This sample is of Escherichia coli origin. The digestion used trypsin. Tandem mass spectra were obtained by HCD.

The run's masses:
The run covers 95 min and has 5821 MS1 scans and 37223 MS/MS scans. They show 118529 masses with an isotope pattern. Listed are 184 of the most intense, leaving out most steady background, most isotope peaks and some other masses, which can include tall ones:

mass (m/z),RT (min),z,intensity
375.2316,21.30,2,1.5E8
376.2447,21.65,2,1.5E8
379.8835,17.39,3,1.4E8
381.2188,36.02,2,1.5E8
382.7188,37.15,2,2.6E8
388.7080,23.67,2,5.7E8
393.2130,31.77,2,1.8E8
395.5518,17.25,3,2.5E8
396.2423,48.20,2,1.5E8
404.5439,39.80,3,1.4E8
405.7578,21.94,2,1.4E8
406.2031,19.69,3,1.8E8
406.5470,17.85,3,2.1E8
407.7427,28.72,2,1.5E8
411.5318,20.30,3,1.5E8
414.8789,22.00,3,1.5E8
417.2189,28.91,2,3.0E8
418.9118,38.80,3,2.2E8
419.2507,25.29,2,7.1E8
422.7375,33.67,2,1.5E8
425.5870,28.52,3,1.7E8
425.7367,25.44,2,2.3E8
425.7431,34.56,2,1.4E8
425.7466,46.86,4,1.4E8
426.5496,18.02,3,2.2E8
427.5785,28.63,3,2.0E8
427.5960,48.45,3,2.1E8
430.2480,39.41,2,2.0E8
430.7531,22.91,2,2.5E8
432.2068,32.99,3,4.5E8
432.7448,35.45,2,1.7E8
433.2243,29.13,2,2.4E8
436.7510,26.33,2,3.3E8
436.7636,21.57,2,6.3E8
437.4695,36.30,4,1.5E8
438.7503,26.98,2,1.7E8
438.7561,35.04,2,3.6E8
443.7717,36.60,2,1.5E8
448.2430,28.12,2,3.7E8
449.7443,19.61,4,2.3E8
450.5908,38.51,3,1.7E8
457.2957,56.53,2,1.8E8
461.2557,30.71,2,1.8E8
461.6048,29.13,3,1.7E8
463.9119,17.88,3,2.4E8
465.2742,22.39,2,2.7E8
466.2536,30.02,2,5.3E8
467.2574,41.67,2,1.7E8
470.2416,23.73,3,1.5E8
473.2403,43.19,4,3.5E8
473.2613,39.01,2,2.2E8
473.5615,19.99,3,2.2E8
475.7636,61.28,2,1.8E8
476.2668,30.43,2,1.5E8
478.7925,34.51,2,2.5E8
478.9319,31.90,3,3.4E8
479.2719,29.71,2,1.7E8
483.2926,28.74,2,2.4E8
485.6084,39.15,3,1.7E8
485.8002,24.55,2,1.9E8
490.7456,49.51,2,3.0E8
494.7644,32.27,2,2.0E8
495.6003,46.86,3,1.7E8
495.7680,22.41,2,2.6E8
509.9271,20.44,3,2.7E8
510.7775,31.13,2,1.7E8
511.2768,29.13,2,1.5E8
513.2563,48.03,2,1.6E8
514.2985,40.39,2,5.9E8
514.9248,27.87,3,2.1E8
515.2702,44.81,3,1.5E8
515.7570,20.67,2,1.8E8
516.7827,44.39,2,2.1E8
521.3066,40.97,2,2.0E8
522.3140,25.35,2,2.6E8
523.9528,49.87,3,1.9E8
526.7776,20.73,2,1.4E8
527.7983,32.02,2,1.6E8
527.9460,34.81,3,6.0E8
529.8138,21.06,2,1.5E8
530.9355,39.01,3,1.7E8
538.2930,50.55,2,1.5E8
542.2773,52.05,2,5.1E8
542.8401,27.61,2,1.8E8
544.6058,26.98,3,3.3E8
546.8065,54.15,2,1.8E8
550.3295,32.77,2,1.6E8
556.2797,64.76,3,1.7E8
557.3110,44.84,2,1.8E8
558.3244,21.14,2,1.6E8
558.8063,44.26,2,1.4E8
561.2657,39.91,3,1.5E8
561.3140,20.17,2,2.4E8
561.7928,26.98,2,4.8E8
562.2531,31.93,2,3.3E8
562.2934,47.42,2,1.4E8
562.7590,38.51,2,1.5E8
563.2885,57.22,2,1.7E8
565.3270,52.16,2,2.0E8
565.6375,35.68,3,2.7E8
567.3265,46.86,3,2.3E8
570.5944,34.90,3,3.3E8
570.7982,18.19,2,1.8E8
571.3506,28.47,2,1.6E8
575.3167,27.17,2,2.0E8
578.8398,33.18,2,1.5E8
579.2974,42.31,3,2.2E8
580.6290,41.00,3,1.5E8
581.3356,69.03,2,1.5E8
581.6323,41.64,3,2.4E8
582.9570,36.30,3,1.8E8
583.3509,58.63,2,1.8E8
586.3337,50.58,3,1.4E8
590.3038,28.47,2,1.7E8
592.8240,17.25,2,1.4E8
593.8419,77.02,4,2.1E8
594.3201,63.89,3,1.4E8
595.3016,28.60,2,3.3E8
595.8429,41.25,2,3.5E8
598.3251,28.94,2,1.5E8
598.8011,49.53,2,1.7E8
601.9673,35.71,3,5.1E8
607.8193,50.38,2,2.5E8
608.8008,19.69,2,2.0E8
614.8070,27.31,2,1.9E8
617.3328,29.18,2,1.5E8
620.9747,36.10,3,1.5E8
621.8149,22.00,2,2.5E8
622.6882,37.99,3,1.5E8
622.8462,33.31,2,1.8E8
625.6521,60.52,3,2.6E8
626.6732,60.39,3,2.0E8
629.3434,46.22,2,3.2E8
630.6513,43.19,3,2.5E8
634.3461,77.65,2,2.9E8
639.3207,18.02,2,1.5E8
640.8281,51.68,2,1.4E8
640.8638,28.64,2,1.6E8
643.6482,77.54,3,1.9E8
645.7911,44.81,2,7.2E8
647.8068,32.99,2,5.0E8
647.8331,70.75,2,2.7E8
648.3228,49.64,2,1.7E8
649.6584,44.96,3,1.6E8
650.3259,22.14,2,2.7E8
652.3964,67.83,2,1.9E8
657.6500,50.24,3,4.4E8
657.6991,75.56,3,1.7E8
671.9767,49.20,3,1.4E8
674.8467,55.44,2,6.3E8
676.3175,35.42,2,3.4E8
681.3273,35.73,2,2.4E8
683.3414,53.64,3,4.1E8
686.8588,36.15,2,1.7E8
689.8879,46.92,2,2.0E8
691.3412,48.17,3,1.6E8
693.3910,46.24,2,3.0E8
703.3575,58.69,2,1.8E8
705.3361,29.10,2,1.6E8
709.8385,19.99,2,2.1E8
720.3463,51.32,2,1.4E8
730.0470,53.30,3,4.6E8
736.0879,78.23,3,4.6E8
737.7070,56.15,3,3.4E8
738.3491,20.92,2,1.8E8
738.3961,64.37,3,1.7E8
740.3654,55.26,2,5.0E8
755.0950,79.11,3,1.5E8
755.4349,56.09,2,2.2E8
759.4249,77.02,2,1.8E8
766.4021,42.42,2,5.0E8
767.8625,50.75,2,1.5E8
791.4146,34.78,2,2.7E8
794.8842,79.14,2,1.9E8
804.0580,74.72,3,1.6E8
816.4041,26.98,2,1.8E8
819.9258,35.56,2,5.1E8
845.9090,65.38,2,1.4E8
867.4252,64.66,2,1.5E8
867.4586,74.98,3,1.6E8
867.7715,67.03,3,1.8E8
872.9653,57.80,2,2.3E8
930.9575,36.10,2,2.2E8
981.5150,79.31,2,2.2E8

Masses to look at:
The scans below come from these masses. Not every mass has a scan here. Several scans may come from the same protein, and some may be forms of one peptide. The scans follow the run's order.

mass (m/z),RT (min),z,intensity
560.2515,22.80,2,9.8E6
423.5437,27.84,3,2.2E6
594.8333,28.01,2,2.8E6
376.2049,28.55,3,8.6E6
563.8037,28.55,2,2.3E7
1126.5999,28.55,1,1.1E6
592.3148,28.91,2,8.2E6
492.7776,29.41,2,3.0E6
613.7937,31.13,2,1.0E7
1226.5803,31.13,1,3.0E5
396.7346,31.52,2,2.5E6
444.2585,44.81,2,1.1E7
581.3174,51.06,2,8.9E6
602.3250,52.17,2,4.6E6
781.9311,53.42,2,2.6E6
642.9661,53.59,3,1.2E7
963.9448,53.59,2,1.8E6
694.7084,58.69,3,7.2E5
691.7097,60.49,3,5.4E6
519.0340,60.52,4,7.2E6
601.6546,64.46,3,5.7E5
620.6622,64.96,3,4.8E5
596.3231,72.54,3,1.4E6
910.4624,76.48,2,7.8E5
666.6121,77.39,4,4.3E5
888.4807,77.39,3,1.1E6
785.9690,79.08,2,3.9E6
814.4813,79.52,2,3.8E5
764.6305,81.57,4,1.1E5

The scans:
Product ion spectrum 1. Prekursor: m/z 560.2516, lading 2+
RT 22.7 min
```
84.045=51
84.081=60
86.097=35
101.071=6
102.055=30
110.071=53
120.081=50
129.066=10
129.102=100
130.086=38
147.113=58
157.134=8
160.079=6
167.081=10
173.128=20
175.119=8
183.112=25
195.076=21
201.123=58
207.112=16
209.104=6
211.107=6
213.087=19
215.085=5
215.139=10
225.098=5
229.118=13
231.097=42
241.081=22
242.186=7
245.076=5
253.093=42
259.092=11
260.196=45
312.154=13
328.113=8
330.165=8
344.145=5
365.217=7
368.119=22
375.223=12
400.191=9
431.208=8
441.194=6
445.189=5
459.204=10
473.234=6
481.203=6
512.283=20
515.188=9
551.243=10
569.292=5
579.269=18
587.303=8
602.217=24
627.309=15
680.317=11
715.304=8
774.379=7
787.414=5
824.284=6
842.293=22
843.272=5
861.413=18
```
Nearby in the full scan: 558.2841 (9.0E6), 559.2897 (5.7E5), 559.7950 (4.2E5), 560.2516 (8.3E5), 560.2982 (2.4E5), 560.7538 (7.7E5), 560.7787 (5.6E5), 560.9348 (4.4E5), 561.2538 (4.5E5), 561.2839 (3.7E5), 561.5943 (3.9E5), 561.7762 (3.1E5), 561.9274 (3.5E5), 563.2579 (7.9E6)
Fragment matches:
- 84.045: Imm-E-H2O
- 84.081: Imm-K-NH3
- 86.097: Imm-L/I
- 102.055: a1
- 110.071: Imm-H
- 120.081: Imm-F
- 129.102: y1-H2O
- 130.086: y1-NH3
- 147.113: y1
- 201.123: int DL-CO
- 225.098: int DH-CO
- 229.118: int DL
- 231.097: a2
- 241.081: b2-H2O
- 242.186: y2-H2O
- 253.093: int DH
- 259.092: b2
- 260.196: y2
- 328.113: b3-H2O
- 368.119: int DHD
- 375.223: y3
- 431.208: y7 2+
- 481.203: int DHDL
- 512.283: y4
- 515.188: int FDHD
- 551.243: parent-H2O 2+
- 627.309: y5
- 774.379: y6
- 842.293: b7-H2O
- 861.413: y7
Likeliest peptide: EESFDHDLK 99%
From: Putative oxidoreductase YgfK (ygfK, Q46811)

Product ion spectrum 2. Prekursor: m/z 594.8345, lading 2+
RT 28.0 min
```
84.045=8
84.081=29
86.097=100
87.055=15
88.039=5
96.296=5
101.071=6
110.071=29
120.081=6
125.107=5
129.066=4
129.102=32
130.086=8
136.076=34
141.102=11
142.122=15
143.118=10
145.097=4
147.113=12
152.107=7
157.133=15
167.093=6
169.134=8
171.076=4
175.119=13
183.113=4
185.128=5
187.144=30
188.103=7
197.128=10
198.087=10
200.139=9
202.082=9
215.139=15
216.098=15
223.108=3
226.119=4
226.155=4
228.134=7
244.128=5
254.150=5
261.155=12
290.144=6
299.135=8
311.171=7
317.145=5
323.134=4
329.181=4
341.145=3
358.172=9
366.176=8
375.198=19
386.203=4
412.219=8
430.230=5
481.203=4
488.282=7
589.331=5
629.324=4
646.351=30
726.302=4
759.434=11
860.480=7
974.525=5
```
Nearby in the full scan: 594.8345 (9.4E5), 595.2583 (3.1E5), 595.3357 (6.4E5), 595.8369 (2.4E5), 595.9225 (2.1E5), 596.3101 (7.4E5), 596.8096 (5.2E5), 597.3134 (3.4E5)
Fragment matches:
- 84.081: Imm-K-NH3
- 86.097: Imm-L/I
- 87.055: Imm-N
- 129.102: y1-H2O
- 130.086: y1-NH3
- 147.113: y1
- 187.144: a2
- 188.103: int TN-CO
- 197.128: b2-H2O
- 198.087: int TN-H2O
- 200.139: int IN-CO
- 215.139: b2
- 216.098: int TN
- 228.134: int IN
- 244.128: y2-NH3
- 261.155: y2
- 299.135: int TNT-H2O
- 311.171: b3-H2O
- 317.145: int TNT
- 329.181: b3
- 358.172: y3-NH3
- 375.198: y3
- 386.203: int NTLG
- 412.219: b4-H2O
- 430.230: b4
- 488.282: y4
- 589.331: y5
- 629.324: y6-NH3
- 646.351: y6
- 759.434: y7
- 860.480: y8
- 974.525: y9
Likeliest peptide: LTNTLGTINNK 99%
From: Putative oxidoreductase YgfK (ygfK, Q46811)

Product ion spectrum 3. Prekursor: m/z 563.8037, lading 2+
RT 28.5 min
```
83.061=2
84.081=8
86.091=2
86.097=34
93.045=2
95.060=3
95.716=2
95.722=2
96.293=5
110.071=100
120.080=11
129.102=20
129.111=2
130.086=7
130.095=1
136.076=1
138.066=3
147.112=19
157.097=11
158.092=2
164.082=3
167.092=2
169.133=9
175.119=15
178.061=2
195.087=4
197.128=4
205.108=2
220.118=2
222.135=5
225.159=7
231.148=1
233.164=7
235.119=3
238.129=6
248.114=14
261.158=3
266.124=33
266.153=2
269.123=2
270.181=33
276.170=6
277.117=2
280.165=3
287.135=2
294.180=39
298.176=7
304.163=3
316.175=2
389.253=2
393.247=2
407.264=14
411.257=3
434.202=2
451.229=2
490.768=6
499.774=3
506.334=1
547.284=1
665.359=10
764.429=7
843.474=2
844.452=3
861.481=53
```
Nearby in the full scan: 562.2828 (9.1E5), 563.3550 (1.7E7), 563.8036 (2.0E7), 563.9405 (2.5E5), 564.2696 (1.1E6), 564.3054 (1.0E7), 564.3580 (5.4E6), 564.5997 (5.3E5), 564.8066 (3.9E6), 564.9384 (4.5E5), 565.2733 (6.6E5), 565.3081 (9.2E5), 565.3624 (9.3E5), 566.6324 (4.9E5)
Fragment matches:
- 86.097: Imm-L/I
- 110.071: Imm-H
- 120.080: Imm-F
- 158.092: y1-NH3
- 167.092: int GH-CO
- 169.133: int PV-CO
- 175.119: y1
- 195.087: int GH
- 197.128: int PV
- 233.164: int LF-CO
- 235.119: int HP
- 238.129: a3
- 248.114: b3-H2O
- 261.158: int LF
- 266.124: b3
- 277.117: int FE
- 280.165: int PVT-H2O
- 287.135: y2-NH3
- 298.176: int PVT
- 304.163: y2
- 411.257: int PVTL
- 434.202: y3-NH3
- 451.229: y3
- 490.768: y8-H2O 2+
- 499.774: y8 2+
- 547.284: y4-NH3
- 665.359: y5
- 764.429: y6
- 843.474: y7-H2O
- 844.452: y7-NH3
- 861.481: y7
Likeliest peptide: AGHPVTLFER 99%
From: Putative oxidoreductase YgfK (ygfK, Q46811)

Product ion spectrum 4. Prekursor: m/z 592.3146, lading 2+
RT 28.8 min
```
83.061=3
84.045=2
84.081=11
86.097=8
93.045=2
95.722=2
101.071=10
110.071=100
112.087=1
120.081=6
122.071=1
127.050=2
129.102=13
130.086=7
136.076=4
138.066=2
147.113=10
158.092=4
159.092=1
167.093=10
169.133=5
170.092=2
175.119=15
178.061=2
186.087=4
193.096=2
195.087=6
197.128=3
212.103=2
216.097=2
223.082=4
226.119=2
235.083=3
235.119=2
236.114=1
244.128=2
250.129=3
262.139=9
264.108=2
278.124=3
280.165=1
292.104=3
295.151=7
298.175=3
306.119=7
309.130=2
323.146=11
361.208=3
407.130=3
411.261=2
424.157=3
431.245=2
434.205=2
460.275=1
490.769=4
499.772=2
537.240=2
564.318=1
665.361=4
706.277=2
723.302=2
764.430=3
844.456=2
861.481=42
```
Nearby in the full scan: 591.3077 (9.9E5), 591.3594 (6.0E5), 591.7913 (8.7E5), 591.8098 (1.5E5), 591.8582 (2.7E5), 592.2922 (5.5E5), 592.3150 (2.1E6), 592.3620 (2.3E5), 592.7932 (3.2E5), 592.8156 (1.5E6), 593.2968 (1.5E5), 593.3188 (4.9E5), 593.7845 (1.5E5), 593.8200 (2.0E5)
Against scan 3, this peptide measures about 57.02 Da heavier. Shared peaks include scan 3's y1, y5, y6, y7 and y8 2+. Shifted by that mass: scan 3's b3 to 323.146.
Fragment matches:
- 84.045: Imm-E-H2O
- 86.097: Imm-L/I
- 101.071: a1
- 110.071: Imm-H
- 112.087: Imm-R-NH3
- 120.081: Imm-F
- 158.092: a2
- 167.093: int GH-CO
- 169.133: int PV-CO
- 175.119: y1
- 186.087: b2
- 195.087: int GH
- 197.128: int PV
- 235.119: int HP
- 280.165: int PVT-H2O
- 295.151: a3
- 298.175: int PVT
- 323.146: b3
- 411.261: int PVTL
- 431.245: y7 2+
- 434.205: y3-NH3
- 490.769: y8-H2O 2+
- 499.772: y8 2+
- 564.318: y4
- 665.361: y5
- 764.430: y6
- 844.456: y7-NH3
- 861.481: y7
Likeliest peptide: [Carbamidomethyl]-AGHPVTLFER 70%
From: Putative oxidoreductase YgfK (ygfK, Q46811), if the peptide is right

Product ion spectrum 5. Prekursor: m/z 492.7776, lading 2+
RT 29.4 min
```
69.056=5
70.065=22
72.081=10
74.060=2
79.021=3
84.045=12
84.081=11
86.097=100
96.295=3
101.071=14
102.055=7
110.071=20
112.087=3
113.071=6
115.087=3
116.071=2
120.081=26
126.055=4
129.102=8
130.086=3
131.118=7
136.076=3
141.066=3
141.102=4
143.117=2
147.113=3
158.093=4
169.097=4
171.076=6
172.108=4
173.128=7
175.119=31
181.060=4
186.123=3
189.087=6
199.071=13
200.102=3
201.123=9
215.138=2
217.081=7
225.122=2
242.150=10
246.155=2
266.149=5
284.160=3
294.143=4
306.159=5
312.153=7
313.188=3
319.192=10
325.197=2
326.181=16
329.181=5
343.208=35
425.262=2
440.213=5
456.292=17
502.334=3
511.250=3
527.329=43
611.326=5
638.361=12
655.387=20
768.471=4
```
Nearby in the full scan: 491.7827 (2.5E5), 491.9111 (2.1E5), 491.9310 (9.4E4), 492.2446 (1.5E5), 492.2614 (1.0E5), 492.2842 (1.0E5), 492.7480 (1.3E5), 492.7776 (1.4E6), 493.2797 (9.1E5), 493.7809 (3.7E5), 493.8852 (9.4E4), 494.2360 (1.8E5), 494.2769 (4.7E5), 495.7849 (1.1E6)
Fragment matches:
- 70.065: Imm-P
- 84.045: Imm-E-H2O
- 86.097: Imm-L/I
- 101.071: Imm-Q
- 102.055: a1
- 112.087: Imm-R-NH3
- 141.102: int PA-CO
- 158.093: y1-NH3
- 169.097: int PA
- 172.108: int QA-CO
- 173.128: int SL-CO
- 175.119: y1
- 189.087: a2
- 199.071: b2-H2O
- 200.102: int QA
- 201.123: int SL
- 217.081: b2
- 242.150: int LQ
- 246.155: y2
- 312.153: b3-H2O
- 313.188: int LQA
- 325.197: y3-H2O
- 326.181: y3-NH3
- 329.181: int SLQ
- 343.208: y3
- 440.213: b4-H2O
- 456.292: y4
- 511.250: b5-H2O
- 527.329: y5
- 638.361: y6-NH3
- 655.387: y6
- 768.471: y7
Likeliest peptide: ESLQALPAR 99%
From: Putative oxidoreductase YgfK (ygfK, Q46811)

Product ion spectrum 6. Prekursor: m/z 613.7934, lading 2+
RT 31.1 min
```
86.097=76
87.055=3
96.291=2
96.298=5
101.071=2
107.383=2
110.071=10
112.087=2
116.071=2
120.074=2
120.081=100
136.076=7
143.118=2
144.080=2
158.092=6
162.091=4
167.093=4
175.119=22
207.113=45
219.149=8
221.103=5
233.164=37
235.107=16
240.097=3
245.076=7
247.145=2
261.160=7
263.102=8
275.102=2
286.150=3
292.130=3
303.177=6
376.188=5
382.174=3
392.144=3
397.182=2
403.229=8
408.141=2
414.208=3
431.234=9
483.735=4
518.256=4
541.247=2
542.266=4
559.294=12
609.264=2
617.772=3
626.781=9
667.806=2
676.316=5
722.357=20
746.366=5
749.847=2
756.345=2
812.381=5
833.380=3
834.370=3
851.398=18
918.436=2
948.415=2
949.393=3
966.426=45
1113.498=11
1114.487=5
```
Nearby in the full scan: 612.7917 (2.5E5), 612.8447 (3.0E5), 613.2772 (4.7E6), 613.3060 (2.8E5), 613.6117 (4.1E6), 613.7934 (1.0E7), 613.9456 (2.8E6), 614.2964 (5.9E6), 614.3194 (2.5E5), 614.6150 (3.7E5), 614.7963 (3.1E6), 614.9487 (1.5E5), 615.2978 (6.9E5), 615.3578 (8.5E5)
Fragment matches:
- 86.097: Imm-L/I
- 101.071: Imm-Q
- 112.087: Imm-R-NH3
- 120.081: Imm-F
- 136.076: Imm-Y
- 158.092: y1-NH3
- 175.119: y1
- 233.164: a2
- 235.107: int FD-CO
- 245.076: int DE
- 261.160: b2
- 263.102: int FD
- 286.150: y2-NH3
- 292.130: int YQ
- 303.177: y2
- 376.188: b3
- 392.144: int FDE
- 408.141: int DEY
- 414.208: y3-NH3
- 431.234: y3
- 542.266: y4-NH3
- 559.294: y4
- 722.357: y5
- 834.370: y6-NH3
- 851.398: y6
- 948.415: y7-H2O
- 949.393: y7-NH3
- 966.426: y7
- 1113.498: y8
Likeliest peptide: IFDEYQQQR 99%
From: Putative oxidoreductase YgfK (ygfK, Q46811)

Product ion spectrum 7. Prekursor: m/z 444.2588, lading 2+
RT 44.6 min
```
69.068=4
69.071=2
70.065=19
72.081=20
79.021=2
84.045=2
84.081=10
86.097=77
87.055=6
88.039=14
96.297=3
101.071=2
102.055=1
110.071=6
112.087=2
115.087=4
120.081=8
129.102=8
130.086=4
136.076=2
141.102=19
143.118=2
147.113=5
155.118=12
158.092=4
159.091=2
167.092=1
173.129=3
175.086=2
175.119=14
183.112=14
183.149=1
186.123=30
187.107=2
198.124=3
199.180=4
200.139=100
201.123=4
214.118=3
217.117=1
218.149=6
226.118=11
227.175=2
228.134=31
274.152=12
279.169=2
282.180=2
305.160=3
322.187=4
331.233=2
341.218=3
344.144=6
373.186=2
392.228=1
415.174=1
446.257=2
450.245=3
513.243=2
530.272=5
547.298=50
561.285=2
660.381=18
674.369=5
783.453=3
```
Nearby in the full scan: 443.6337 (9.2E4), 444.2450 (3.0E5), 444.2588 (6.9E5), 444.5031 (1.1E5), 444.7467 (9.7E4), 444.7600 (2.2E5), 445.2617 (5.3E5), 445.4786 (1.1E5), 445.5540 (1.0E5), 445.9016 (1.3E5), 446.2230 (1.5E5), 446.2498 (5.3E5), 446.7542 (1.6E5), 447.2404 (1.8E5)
Fragment matches:
- 70.065: Imm-P
- 84.045: Imm-Q-NH3
- 86.097: Imm-L/I
- 87.055: a1
- 101.071: Imm-Q
- 112.087: Imm-R-NH3
- 120.081: Imm-F
- 158.092: y1-NH3
- 175.119: y1
- 198.124: int PQ-CO
- 199.180: int II-CO
- 200.139: a2
- 226.118: int PQ
- 227.175: int II
- 228.134: b2
- 274.152: y4 2+
- 305.160: y2-NH3
- 322.187: y2
- 341.218: b3
- 373.186: int PQF
- 450.245: y3
- 530.272: y4-NH3
- 547.298: y4
- 660.381: y5
Likeliest peptide: NIIPQFR 99%
From: Putative oxidoreductase YgfK (ygfK, Q46811)

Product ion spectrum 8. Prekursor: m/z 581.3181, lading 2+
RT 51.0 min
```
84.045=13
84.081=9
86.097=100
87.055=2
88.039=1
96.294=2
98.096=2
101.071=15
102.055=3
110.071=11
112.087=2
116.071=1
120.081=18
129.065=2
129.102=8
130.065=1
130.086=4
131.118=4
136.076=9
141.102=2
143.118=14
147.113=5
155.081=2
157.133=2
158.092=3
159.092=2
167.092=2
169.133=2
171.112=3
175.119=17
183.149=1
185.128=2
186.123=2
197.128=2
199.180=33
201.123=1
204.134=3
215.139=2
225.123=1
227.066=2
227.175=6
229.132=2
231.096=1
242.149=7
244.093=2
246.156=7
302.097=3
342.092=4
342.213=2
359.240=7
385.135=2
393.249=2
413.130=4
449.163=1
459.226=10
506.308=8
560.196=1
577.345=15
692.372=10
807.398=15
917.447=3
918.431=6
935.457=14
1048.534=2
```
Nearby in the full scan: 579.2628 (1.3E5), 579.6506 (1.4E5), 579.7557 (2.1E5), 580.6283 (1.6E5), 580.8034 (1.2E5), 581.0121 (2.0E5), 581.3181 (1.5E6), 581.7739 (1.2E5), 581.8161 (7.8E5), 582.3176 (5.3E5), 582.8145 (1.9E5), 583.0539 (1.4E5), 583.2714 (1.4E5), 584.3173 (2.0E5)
Fragment matches:
- 84.045: Imm-Q-NH3
- 86.097: Imm-L/I
- 88.039: Imm-D
- 101.071: Imm-Q
- 112.087: Imm-R-NH3
- 120.081: Imm-F
- 157.133: int LA-CO
- 158.092: y1-NH3
- 175.119: y1
- 185.128: int LA
- 199.180: a2
- 227.175: b2
- 229.132: y2-NH3
- 242.149: int LQ
- 244.093: int QD
- 246.156: y2
- 302.097: int DDA
- 342.213: y3-NH3
- 359.240: y3
- 449.163: int DDAF
- 459.226: y8-H2O 2+
- 506.308: y4
- 577.345: y5
- 692.372: y6
- 807.398: y7
- 917.447: y8-H2O
- 918.431: y8-NH3
- 935.457: y8
- 1048.534: y9
Likeliest peptide: LLQDDAFLAR 99%
From: Putative oxidoreductase YgfK (ygfK, Q46811)

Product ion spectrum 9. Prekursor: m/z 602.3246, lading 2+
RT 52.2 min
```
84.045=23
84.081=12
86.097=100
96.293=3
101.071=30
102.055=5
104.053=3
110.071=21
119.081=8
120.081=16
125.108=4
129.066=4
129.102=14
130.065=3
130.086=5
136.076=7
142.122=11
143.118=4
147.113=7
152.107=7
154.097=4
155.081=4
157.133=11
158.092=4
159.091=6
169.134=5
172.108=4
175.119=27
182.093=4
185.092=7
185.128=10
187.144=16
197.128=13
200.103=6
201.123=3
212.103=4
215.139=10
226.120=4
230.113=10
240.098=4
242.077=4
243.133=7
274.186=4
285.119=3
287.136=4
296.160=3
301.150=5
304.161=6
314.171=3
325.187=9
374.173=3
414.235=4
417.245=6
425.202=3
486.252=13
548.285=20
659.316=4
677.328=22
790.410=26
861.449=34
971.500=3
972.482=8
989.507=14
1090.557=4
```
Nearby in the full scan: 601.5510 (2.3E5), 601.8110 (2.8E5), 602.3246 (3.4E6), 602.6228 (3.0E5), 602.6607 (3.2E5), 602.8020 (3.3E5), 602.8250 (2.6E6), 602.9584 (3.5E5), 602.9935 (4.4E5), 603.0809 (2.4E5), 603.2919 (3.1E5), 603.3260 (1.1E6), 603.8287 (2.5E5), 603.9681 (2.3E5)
Fragment matches:
- 84.045: Imm-E-H2O
- 86.097: Imm-L/I
- 101.071: Imm-Q
- 102.055: Imm-E
- 104.053: Imm-M
- 157.133: int AL-CO
- 158.092: y1-NH3
- 172.108: int QA-CO
- 175.119: y1
- 185.128: int AL
- 187.144: a2
- 197.128: b2-H2O
- 200.103: int QA
- 212.103: int TQ-H2O
- 215.139: b2
- 230.113: int TQ
- 243.133: int LE
- 287.136: y2-NH3
- 296.160: int ALE-H2O
- 301.150: int TQA
- 304.161: y2
- 314.171: int ALE
- 325.187: b3-H2O
- 374.173: int LEM
- 414.235: b4
- 417.245: y3
- 486.252: y8-H2O 2+
- 548.285: y4
- 659.316: y5-H2O
- 677.328: y5
- 790.410: y6
- 861.449: y7
- 971.500: y8-H2O
- 972.482: y8-NH3
- 989.507: y8
- 1090.557: y9
Likeliest peptide: LTQALEMLER 99%
From: Putative oxidoreductase YgfK (ygfK, Q46811)

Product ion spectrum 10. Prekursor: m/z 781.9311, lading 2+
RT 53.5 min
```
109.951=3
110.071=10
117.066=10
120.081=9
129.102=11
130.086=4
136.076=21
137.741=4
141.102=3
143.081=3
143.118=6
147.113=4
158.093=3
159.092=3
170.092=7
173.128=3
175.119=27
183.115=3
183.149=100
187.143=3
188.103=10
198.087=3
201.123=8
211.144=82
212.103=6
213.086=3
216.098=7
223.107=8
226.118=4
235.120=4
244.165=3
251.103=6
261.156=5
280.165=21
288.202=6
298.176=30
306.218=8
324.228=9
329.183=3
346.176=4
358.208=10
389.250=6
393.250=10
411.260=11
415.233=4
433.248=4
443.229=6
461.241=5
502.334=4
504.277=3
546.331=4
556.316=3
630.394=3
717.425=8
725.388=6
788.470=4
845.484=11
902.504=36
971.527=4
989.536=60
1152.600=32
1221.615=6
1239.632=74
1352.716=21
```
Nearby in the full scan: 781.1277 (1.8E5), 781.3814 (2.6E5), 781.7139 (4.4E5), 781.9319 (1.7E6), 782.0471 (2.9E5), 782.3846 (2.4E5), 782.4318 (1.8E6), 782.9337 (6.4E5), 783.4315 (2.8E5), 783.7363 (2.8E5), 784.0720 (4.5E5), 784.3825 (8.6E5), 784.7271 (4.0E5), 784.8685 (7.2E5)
Fragment matches:
- 136.076: Imm-Y
- 158.093: y1-NH3
- 173.128: int IS-CO
- 175.119: y1
- 183.149: a2
- 188.103: int SQ-CO
- 198.087: int SQ-H2O
- 201.123: int IS
- 211.144: b2
- 216.098: int SQ
- 223.107: int SY-CO
- 251.103: int SY
- 280.165: int PIS-H2O
- 288.202: y2
- 298.176: int PIS
- 306.218: b3-H2O
- 324.228: b3
- 329.183: int SQL
- 389.250: y3
- 393.250: b4-H2O
- 411.260: b4
- 461.241: int PISY
- 502.334: y4
- 556.316: b5-H2O
- 630.394: y5
- 717.425: y6
- 725.388: y14 2+
- 845.484: y8
- 902.504: y9
- 971.527: y10-H2O
- 989.536: y10
- 1152.600: y11
- 1221.615: y12-H2O
- 1239.632: y12
- 1352.716: y13
Likeliest peptide: LPISYSGGASQLTIR 99%
From: Putative oxidoreductase YgfK (ygfK, Q46811)

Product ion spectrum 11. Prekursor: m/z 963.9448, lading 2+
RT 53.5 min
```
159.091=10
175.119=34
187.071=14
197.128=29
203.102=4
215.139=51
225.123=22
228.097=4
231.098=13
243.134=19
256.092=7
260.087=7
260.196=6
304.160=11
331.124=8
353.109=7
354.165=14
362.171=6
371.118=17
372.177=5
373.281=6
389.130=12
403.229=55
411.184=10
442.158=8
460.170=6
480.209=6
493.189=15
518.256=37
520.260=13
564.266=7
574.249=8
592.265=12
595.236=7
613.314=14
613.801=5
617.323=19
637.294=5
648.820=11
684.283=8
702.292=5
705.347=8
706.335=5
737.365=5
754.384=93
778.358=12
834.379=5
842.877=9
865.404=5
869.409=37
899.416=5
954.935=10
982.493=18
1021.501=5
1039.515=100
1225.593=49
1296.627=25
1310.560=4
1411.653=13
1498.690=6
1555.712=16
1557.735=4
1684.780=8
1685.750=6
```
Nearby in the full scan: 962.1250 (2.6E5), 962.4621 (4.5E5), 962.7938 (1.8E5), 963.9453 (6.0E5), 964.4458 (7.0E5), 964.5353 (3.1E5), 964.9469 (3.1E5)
Fragment matches:
- 159.091: Imm-W
- 175.119: y1
- 187.071: int EG
- 215.139: a2
- 225.123: b2-H2O
- 243.134: b2
- 260.087: int GSD
- 304.160: y2
- 331.124: int GSDA
- 354.165: b3-H2O
- 372.177: b3
- 389.130: int EGSD
- 403.229: y3
- 411.184: b4-H2O
- 518.256: y4
- 520.260: y9 2+
- 617.323: y5
- 648.820: y11 2+
- 684.283: b7-H2O
- 702.292: b7
- 706.335: y12 2+
- 754.384: y6
- 778.358: y14 2+
- 842.877: y15 2+
- 869.409: y7
- 899.416: y16 2+
- 954.935: parent-H2O 2+
- 982.493: y8
- 1021.501: y9-H2O
- 1039.515: y9
- 1225.593: y10
- 1296.627: y11
- 1310.560: b12
- 1411.653: y12
- 1498.690: y13
- 1555.712: y14
Likeliest peptide: ELEGSDAWGLDHVDVER 99%
From: Putative oxidoreductase YgfK (ygfK, Q46811)

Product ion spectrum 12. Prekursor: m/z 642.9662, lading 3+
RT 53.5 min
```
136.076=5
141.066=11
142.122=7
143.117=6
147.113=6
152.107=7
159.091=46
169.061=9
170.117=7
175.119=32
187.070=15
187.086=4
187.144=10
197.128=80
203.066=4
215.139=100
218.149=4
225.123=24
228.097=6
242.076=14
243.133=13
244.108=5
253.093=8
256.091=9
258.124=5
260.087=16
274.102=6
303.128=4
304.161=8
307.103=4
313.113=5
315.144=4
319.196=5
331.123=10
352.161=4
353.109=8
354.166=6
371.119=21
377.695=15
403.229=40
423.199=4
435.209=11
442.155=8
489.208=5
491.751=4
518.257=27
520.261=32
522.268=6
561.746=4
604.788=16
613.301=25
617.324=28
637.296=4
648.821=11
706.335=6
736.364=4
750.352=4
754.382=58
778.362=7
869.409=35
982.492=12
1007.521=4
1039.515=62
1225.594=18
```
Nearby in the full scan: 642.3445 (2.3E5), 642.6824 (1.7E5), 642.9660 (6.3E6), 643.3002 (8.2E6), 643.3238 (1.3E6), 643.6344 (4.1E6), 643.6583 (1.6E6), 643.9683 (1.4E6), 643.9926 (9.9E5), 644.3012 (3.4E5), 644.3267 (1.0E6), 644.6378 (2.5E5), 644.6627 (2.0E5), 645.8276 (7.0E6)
Same neutral mass as scan 11, in a different charge state and at about the same time. The peaks in common include that scan's y7, y8, y9, y9 2+, y10, y11 2+, y12 2+ and y14 2+.
Fragment matches:
- 159.091: Imm-W
- 169.061: int EG-H2O
- 175.119: y1
- 187.070: int EG
- 203.066: int SD
- 215.139: a2
- 225.123: b2-H2O
- 242.076: int GSD-H2O
- 243.133: b2
- 244.108: int WG
- 253.093: int DH
- 256.091: int EGS-H2O
- 258.124: int AW
- 260.087: int GSD
- 274.102: int EGS
- 304.161: y2
- 315.144: int AWG
- 331.123: int GSDA
- 352.161: int DHV
- 354.166: b3-H2O
- 377.695: y6 2+
- 403.229: y3
- 423.199: int GLDH
- 435.209: y7 2+
- 491.751: y8 2+
- 518.257: y4
- 520.261: y9 2+
- 604.788: y10-NH3 2+
- 613.301: y10 2+
- 617.324: y5
- 637.296: parent-NH3 3+
- 648.821: y11 2+
- 706.335: y12 2+
- 754.382: y6
- 778.362: y14 2+
- 869.409: y7
- 982.492: y8
- 1039.515: y9
- 1225.594: y10
Likeliest peptide: ELEGSDAWGLDHVDVER 99%
From: Putative oxidoreductase YgfK (ygfK, Q46811)

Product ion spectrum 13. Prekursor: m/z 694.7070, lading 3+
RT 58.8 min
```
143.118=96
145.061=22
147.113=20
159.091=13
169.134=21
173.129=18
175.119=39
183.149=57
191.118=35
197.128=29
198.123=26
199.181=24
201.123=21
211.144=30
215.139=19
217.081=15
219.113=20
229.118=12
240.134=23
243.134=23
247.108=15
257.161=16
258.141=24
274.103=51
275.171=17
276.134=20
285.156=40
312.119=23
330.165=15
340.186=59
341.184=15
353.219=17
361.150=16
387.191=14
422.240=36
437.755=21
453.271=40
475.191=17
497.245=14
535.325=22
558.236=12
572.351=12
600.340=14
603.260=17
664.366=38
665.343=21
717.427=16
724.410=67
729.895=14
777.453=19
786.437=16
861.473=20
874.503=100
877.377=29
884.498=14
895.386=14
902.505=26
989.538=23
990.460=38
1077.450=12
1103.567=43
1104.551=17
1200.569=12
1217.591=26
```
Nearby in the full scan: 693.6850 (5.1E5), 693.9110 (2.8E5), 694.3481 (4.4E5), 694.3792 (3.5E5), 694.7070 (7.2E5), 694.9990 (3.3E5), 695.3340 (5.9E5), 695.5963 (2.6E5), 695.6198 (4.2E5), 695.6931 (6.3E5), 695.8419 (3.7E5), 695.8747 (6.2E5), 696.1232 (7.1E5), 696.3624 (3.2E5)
Fragment matches:
- 175.119: y1
- 191.118: a2
- 219.113: b2
- 717.427: y6
- 884.498: y9-H2O
- 902.505: y9
- 989.538: y10
Likeliest peptide: AFDGKLPISYSGGASQLTIR selected as M+1 85%
From: Putative oxidoreductase YgfK (ygfK, Q46811)

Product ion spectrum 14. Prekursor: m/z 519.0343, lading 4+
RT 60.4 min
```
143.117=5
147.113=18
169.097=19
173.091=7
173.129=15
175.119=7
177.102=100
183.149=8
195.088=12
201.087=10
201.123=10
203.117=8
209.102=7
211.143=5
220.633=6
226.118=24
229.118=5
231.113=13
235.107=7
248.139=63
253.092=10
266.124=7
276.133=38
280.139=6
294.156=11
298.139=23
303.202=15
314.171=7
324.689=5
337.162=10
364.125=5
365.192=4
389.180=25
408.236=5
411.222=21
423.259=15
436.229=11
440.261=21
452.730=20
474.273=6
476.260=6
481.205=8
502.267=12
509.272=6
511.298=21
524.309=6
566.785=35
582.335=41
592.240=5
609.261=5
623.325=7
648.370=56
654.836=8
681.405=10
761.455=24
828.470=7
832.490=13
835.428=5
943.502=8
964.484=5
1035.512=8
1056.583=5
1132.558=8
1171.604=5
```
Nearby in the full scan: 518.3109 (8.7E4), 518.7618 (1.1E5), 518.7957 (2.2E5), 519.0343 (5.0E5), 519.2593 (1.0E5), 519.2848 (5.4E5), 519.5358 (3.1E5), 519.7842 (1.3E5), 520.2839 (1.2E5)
Fragment matches:
- 147.113: y1
- 183.149: a2
- 211.143: b2
- 220.633: y4 2+
- 266.124: int AHG
- 280.139: int AAH
- 294.156: int HGV
- 298.139: int PAE
- 303.202: y3
- 314.171: int AEL
- 337.162: int AAHG
- 365.192: int AHGV
- 411.222: b4
- 440.261: y4
- 481.205: int HDID
- 509.272: b9 2+
- 511.298: y5
- 524.309: b5
- 582.335: y6
- 623.325: b11 2+
- 654.836: y12 2+
- 681.405: y7
- 828.470: y8
- 943.502: y9
- 1056.583: y10
- 1171.604: y11
Likeliest peptide: IPAELIQHDIDFVAAHGVK 99%
From: Putative oxidoreductase YgfK (ygfK, Q46811)

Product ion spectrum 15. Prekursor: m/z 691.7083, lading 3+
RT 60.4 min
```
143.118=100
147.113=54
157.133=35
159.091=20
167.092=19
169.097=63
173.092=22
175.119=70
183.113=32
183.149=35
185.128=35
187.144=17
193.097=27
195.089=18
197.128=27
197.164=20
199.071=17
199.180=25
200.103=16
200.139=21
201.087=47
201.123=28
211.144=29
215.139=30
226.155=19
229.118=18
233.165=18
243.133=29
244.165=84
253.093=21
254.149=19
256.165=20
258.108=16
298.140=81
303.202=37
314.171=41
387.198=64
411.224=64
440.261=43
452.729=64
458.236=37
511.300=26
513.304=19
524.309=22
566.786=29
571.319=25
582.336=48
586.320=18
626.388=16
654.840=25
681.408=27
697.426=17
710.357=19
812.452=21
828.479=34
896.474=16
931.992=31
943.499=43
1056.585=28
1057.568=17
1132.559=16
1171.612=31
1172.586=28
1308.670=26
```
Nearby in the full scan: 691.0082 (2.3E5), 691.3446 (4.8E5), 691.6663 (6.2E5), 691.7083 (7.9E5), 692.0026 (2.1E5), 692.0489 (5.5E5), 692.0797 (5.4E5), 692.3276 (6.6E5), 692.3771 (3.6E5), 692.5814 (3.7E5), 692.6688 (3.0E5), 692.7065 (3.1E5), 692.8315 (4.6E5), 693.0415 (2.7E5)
Same neutral mass as scan 14, at another charge and at about the same time. Shared peaks include that scan's y5, y6, y7, y8, y9, y10, y11 and y12 2+.
Fragment matches:
- 147.113: y1
- 183.149: a2
- 211.144: b2
- 298.140: int PAE
- 303.202: y3
- 314.171: int AEL
- 411.224: b4
- 440.261: y4
- 511.300: y5
- 524.309: b5
- 582.336: y6
- 654.840: y12 2+
- 681.408: y7
- 710.357: y13-NH3 2+
- 828.479: y8
- 896.474: y16 2+
- 931.992: y17 2+
- 943.499: y9
- 1056.585: y10
- 1171.612: y11
- 1308.670: y12
Likeliest peptide: IPAELIQHDIDFVAAHGVK 99%
From: Putative oxidoreductase YgfK (ygfK, Q46811)

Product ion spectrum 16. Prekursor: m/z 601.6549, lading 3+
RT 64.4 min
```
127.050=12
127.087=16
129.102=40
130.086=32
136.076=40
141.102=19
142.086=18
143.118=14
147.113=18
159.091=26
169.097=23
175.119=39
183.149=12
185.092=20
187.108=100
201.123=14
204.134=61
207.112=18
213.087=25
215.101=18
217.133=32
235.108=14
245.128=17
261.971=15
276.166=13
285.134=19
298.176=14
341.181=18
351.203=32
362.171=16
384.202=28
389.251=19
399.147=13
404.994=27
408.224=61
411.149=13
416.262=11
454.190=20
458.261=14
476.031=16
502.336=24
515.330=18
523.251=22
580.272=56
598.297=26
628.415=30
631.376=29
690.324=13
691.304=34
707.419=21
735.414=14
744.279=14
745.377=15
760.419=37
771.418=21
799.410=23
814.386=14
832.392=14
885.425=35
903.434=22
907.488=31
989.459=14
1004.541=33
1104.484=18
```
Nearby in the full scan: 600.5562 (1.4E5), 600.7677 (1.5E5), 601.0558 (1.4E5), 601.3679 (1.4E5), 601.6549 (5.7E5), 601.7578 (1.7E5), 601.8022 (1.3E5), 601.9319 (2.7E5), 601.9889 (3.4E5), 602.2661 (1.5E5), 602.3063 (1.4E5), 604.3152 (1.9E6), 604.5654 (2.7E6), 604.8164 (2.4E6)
Fragment matches:
- 175.119: y1
- 276.166: y2
- 389.251: y3
- 502.336: y4
- 631.376: y5
- 735.414: b7-CH4SO
- 760.419: y6
- 771.418: a7
- 799.410: b7
- 907.488: y7
- 1004.541: y8
Likeliest peptide: GDIM[Oxidation]RPIPFEELLTR 99%
From: Putative oxidoreductase YgfK (ygfK, Q46811)

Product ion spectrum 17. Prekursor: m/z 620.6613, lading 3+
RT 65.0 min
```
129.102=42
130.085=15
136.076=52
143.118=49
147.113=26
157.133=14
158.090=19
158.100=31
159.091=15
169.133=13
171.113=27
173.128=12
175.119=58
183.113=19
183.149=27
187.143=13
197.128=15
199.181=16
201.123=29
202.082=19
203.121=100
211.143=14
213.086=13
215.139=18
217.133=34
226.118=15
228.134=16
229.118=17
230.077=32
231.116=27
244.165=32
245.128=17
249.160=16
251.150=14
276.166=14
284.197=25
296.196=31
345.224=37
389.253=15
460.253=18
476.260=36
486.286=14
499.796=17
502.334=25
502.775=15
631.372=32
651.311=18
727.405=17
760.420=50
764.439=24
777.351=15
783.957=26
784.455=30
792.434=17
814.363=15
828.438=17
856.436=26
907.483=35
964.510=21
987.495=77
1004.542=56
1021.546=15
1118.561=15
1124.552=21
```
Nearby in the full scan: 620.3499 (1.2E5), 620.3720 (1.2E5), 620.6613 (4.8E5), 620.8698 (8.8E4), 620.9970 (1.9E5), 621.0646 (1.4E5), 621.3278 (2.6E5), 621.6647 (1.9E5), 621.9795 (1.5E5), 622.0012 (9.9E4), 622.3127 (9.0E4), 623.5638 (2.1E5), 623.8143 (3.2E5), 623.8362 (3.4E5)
Compared with scan 16, the neutral mass is about 57.02 Da heavier. Shared peaks include scan 16's y1, y2, y3, y4, y5, y6, y7 and y8. Shifted by that mass: that scan's b7 to 856.436.
Fragment matches:
- 158.090: y1-NH3
- 175.119: y1
- 202.082: a2
- 230.077: b2
- 276.166: y2
- 389.253: y3
- 502.334: y4
- 502.775: y8 2+
- 631.372: y5
- 760.420: y6
- 792.434: b7-CH4SO
- 828.438: a7
- 856.436: b7
- 907.483: y7
- 1004.542: y8
Likeliest peptide: [Carbamidomethyl]-GDIM[Oxidation]RPIPFEELLTR 70%
From: Putative oxidoreductase YgfK (ygfK, Q46811), if the peptide is right

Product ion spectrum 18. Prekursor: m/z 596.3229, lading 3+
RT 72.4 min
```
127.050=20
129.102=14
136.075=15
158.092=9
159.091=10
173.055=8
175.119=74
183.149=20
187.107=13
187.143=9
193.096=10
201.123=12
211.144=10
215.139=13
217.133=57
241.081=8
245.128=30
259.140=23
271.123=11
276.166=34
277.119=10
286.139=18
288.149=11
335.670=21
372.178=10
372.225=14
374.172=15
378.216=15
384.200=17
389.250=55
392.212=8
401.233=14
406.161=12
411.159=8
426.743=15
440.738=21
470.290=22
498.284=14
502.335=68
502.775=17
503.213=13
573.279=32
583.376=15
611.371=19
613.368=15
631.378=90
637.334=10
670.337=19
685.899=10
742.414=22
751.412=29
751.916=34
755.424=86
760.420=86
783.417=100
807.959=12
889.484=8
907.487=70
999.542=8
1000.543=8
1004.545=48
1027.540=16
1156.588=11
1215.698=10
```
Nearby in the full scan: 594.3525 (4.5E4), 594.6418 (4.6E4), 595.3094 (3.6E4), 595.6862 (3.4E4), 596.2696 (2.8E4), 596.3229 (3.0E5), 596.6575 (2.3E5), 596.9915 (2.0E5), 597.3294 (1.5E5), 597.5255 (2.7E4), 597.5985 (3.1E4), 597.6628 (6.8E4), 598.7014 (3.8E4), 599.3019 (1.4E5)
Relative to scan 16, this peptide measures about 16.00 Da lighter. The peaks in common include scan 16's y1, y2, y3, y4, y5, y6, y7 and y8. Moved by the same mass: that scan's b7 to 783.417.
Fragment matches:
- 158.092: y1-NH3
- 173.055: b2
- 175.119: y1
- 183.149: int PI-CO
- 187.143: int LT-CO
- 211.144: int PI
- 215.139: int LT
- 217.133: int PF-CO
- 245.128: int PF
- 259.140: y2-NH3
- 276.166: y2
- 277.119: int FE
- 286.139: b3
- 288.149: int MR
- 335.670: b6 2+
- 372.178: int EEL
- 372.225: y3-NH3
- 374.172: int PFE
- 389.250: y3
- 392.212: b7 2+
- 401.233: int IMR
- 406.161: int FEE
- 440.738: b8 2+
- 498.284: int IMRP
- 502.335: y4
- 502.775: y8 2+
- 503.213: int PFEE
- 573.279: b5
- 613.368: y5-H2O
- 631.378: y5
- 670.337: b6
- 685.899: y11 2+
- 742.414: y6-H2O
- 751.412: y12 2+
- 751.916: y12 2+ M+1
- 755.424: a7
- 760.420: y6
- 783.417: b7
- 807.959: y13 2+
- 889.484: y7-H2O
- 907.487: y7
- 999.542: a9
- 1000.543: a9 M+1
- 1004.545: y8
- 1027.540: b9
- 1156.588: b10
Likeliest peptide: GDIMRPIPFEELLTR 99%
From: Putative oxidoreductase YgfK (ygfK, Q46811)

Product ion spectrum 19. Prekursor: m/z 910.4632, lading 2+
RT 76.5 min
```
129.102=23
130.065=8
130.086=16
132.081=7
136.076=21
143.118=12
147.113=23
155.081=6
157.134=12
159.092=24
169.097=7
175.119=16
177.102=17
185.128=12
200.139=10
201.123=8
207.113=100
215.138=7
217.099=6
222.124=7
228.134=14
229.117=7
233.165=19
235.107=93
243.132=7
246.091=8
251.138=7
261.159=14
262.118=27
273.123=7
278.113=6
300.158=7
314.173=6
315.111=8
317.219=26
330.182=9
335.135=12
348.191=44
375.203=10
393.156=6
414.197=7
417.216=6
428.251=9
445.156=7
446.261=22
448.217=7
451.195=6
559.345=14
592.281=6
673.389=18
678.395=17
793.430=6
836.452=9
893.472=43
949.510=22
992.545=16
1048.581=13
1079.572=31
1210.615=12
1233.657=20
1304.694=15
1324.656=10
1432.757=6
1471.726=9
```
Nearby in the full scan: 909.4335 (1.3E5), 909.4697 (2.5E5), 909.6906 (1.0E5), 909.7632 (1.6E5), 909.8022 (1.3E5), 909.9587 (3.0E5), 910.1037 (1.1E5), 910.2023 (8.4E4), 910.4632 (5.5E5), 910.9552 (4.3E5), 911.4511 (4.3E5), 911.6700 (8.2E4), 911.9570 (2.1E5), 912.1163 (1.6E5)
Fragment matches:
- 129.102: y1-H2O
- 130.086: y1-NH3
- 136.076: Imm-Y
- 147.113: y1
- 200.139: int NL-CO
- 207.113: a2
- 215.138: int LE-CO
- 217.099: b2-H2O
- 228.134: int NL
- 233.165: int FI-CO
- 235.107: b2
- 243.132: int LE
- 246.091: int NM
- 261.159: int FI
- 262.118: int FN
- 278.113: int YN
- 317.219: y3
- 330.182: b3-H2O
- 335.135: int GYN
- 348.191: b3
- 375.203: int IFN
- 393.156: int FNM
- 414.197: int NLEG
- 428.251: y4-H2O
- 446.261: y4
- 448.217: int GYNL
- 559.345: y5
- 592.281: b5-NH3
- 673.389: y6
- 836.452: y7
- 893.472: y8
- 992.545: y9
- 1079.572: y10
- 1210.615: y11
- 1324.656: y12
- 1471.726: y13
Likeliest peptide: SFIFNMSVGYNLEGIK selected as M+1 99%
From: Putative oxidoreductase YgfK (ygfK, Q46811)

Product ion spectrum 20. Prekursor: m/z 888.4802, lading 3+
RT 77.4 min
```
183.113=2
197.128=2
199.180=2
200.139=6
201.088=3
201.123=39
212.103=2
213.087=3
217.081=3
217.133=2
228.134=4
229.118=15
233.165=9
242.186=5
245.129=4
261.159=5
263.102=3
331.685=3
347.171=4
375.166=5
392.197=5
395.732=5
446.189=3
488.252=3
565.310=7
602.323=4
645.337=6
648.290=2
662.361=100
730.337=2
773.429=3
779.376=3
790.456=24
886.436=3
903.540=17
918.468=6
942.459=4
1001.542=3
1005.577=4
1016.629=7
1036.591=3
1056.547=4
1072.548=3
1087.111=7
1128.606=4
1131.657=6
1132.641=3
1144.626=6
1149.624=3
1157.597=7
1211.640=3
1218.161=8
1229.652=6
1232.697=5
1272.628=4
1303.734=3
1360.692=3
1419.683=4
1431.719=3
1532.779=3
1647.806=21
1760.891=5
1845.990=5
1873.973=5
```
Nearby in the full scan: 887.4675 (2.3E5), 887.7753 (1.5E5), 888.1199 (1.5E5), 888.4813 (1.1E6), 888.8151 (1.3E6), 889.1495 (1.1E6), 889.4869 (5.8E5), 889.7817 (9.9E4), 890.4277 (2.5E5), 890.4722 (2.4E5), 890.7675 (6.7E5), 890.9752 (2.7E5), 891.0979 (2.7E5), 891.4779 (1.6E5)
Fragment matches:
- 201.123: a2
- 212.103: int PGG
- 217.081: int DT
- 229.118: b2
- 233.165: int IF-CO
- 242.186: int LK
- 261.159: int IF
- 263.102: int FD
- 331.685: y6 2+
- 375.166: int PGGY
- 395.732: y7 2+
- 488.252: int PGGYL
- 565.310: y5
- 645.337: y6-NH3
- 662.361: y6
- 773.429: y7-NH3
- 790.456: y7
- 903.540: y8
- 918.468: b8
- 1001.542: b18 2+
- 1016.629: y9
- 1036.591: y19 2+
- 1087.111: y20 2+
- 1128.606: b10
- 1131.657: y10
- 1144.626: y21 2+
- 1211.640: b11-H2O
- 1218.161: y22 2+
- 1229.652: b11
- 1232.697: y11
- 1303.734: y12
- 1360.692: b12
- 1431.719: b13
- 1532.779: b14
- 1647.806: b15
- 1760.891: b16
- 1873.973: b17
Likeliest peptide: DIFDTGIRPITMATDLLKPGGYLR 99%
From: Putative oxidoreductase YgfK (ygfK, Q46811)

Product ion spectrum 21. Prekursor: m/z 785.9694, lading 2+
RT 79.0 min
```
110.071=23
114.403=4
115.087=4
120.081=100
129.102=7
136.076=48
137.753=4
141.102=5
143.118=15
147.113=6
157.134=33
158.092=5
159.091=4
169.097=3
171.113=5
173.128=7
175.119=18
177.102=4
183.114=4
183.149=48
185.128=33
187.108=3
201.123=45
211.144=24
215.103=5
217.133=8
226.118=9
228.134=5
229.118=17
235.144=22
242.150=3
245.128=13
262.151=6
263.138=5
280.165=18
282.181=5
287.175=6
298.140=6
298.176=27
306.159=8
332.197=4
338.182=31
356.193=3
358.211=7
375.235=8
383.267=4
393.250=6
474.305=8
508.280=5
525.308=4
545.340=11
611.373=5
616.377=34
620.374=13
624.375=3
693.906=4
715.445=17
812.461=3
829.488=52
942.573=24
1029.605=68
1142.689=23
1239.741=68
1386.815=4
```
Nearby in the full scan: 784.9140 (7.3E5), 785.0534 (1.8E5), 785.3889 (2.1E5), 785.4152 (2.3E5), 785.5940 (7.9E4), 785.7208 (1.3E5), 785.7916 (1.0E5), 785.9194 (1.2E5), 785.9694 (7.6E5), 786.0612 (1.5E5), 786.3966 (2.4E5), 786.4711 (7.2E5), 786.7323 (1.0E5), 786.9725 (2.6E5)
Fragment matches:
- 120.081: Imm-F
- 143.118: int VA-CO
- 157.134: a2
- 158.092: y1-NH3
- 171.113: int VA
- 173.128: int LS-CO
- 175.119: y1
- 183.114: int LS-H2O
- 183.149: int PL-CO
- 185.128: b2
- 201.123: int LS
- 211.144: int PL
- 228.134: int IN
- 242.150: int VAA
- 245.128: y2-NH3
- 262.151: y2
- 280.165: int PLS-H2O
- 298.176: int PLS
- 332.197: b3
- 356.193: int NVAA
- 358.211: y3-NH3
- 375.235: y3
- 474.305: y4
- 545.340: y5
- 611.373: y12-H2O 2+
- 616.377: y6
- 620.374: y12 2+
- 624.375: int PLSINV
- 693.906: y13 2+
- 715.445: y7
- 812.461: y8-NH3
- 829.488: y8
- 942.573: y9
- 1029.605: y10
- 1142.689: y11
- 1239.741: y12
- 1386.815: y13
Likeliest peptide: ALFPLSINVAAVLSR 99%
From: Putative oxidoreductase YgfK (ygfK, Q46811)

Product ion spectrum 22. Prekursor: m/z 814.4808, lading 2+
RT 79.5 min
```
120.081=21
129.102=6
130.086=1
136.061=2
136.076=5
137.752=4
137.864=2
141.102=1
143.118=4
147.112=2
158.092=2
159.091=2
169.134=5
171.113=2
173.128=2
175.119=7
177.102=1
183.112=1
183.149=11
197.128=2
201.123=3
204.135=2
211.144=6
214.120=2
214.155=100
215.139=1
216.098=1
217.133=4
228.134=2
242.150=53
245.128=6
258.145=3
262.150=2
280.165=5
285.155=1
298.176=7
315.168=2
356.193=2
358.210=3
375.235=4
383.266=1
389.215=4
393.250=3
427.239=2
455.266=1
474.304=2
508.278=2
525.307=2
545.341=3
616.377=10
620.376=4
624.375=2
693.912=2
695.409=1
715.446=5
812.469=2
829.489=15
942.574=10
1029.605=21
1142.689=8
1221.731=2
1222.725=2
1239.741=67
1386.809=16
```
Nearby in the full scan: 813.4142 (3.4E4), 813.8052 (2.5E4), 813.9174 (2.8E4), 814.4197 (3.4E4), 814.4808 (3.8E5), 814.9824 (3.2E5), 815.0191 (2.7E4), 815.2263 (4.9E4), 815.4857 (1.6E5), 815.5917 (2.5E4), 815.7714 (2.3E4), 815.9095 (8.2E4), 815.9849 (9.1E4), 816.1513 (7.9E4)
Against scan 21, this peptide measures about 57.02 Da heavier. Shared peaks include scan 21's y8, y9, y10, y11, y12, y12 2+, y13 and y13 2+. Moved by the same mass: scan 21's b2 to 242.150, b3 to 389.215.
Fragment matches:
- 120.081: Imm-F
- 143.118: int VA-CO
- 158.092: y1-NH3
- 171.113: int VA
- 173.128: int LS-CO
- 175.119: y1
- 183.112: int LS-H2O
- 183.149: int PL-CO
- 201.123: int LS
- 211.144: int PL
- 214.120: int NV
- 214.155: a2
- 217.133: int FP-CO
- 228.134: int IN
- 242.150: b2
- 245.128: int FP
- 262.150: y2
- 280.165: int PLS-H2O
- 285.155: int NVA
- 298.176: int PLS
- 315.168: int SIN
- 356.193: int NVAA
- 358.210: y3-NH3
- 375.235: y3
- 389.215: b3
- 474.304: y4
- 525.307: int PLSIN
- 545.341: y5
- 616.377: y6
- 620.376: y12 2+
- 624.375: int PLSINV
- 693.912: y13 2+
- 715.446: y7
- 812.469: y8-NH3
- 829.489: y8
- 942.574: y9
- 1029.605: y10
- 1142.689: y11
- 1221.731: y12-H2O
- 1222.725: y12-NH3
- 1239.741: y12
- 1386.809: y13
Likeliest peptide: [Carbamidomethyl]-ALFPLSINVAAVLSR 70%
From: Putative oxidoreductase YgfK (ygfK, Q46811), if the peptide is right

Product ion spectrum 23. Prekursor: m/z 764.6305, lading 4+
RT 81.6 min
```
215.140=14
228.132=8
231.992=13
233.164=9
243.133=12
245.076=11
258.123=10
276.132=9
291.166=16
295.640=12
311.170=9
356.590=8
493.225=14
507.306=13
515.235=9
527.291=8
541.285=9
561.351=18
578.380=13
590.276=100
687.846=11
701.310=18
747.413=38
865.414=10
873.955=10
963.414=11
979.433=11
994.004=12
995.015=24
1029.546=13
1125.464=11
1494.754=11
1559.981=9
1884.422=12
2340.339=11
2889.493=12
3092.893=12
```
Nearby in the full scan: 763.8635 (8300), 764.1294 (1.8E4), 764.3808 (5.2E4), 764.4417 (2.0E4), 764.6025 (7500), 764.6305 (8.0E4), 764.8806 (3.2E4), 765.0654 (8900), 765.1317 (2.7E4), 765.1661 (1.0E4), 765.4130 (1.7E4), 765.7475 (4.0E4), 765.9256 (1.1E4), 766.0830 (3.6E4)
Fragment matches:
- 215.140: int LE-CO
- 243.133: int LE
- 245.076: int DE
- 258.123: b2
- 276.132: int FQ
- 291.166: y3
- 295.640: y6 2+
- 493.225: y5
- 590.276: y6
- 701.310: y7-NH3
- 865.414: y8
- 979.433: y9-NH3
- 994.004: b16 2+
- 1029.546: b17 2+
- 1494.754: b12
Likeliest peptide: AWDEYLKAWFALHLLEAMFQPSDSGK selected as M+2 90%
From: Putative oxidoreductase YgfK (ygfK, Q46811)

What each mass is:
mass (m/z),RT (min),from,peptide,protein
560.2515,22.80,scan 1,EESFDHDLK,ygfK
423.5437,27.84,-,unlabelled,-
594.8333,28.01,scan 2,LTNTLGTINNK,ygfK
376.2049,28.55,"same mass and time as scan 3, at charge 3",AGHPVTLFER,ygfK
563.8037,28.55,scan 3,AGHPVTLFER,ygfK
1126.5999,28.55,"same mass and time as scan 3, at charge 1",AGHPVTLFER,ygfK
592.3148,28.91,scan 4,[Carbamidomethyl]-AGHPVTLFER (uncertain),"ygfK, if the peptide is right"
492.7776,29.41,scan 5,ESLQALPAR,ygfK
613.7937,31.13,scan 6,IFDEYQQQR,ygfK
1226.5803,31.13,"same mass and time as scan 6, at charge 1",IFDEYQQQR,ygfK
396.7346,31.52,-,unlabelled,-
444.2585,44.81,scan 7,NIIPQFR,ygfK
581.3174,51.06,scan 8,LLQDDAFLAR,ygfK
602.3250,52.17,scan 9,LTQALEMLER,ygfK
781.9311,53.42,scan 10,LPISYSGGASQLTIR,ygfK
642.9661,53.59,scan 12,ELEGSDAWGLDHVDVER,ygfK
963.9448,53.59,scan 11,ELEGSDAWGLDHVDVER,ygfK
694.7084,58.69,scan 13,AFDGKLPISYSGGASQLTIR selected as M+1,ygfK
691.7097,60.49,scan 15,IPAELIQHDIDFVAAHGVK,ygfK
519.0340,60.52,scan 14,IPAELIQHDIDFVAAHGVK,ygfK
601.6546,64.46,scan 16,GDIM[Oxidation]RPIPFEELLTR,ygfK
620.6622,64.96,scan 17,[Carbamidomethyl]-GDIM[Oxidation]RPIPFEELLTR (uncertain),"ygfK, if the peptide is right"
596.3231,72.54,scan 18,GDIMRPIPFEELLTR,ygfK
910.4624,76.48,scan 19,SFIFNMSVGYNLEGIK selected as M+1,ygfK
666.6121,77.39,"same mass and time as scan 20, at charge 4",DIFDTGIRPITMATDLLKPGGYLR,ygfK
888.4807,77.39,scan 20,DIFDTGIRPITMATDLLKPGGYLR,ygfK
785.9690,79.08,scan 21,ALFPLSINVAAVLSR,ygfK
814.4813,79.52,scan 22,[Carbamidomethyl]-ALFPLSINVAAVLSR (uncertain),"ygfK, if the peptide is right"
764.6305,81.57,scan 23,AWDEYLKAWFALHLLEAMFQPSDSGK selected as M+2,ygfK

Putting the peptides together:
- Scans 1, 2, 3, 5, 6, 7, 8, 9, 10, 11, 12, 13, 14, 15, 16, 18, 19, 20, 21 and 23: 17 peptides of Putative oxidoreductase YgfK (ygfK, Q46811). These scans cover residues 2-25, 118-159, 189-198, 206-214, 281-299, 315-325, 339-397, 404-420, 572-581 and 591-616 of its 1032 residues. Scans 4, 17 and 22 may belong here too.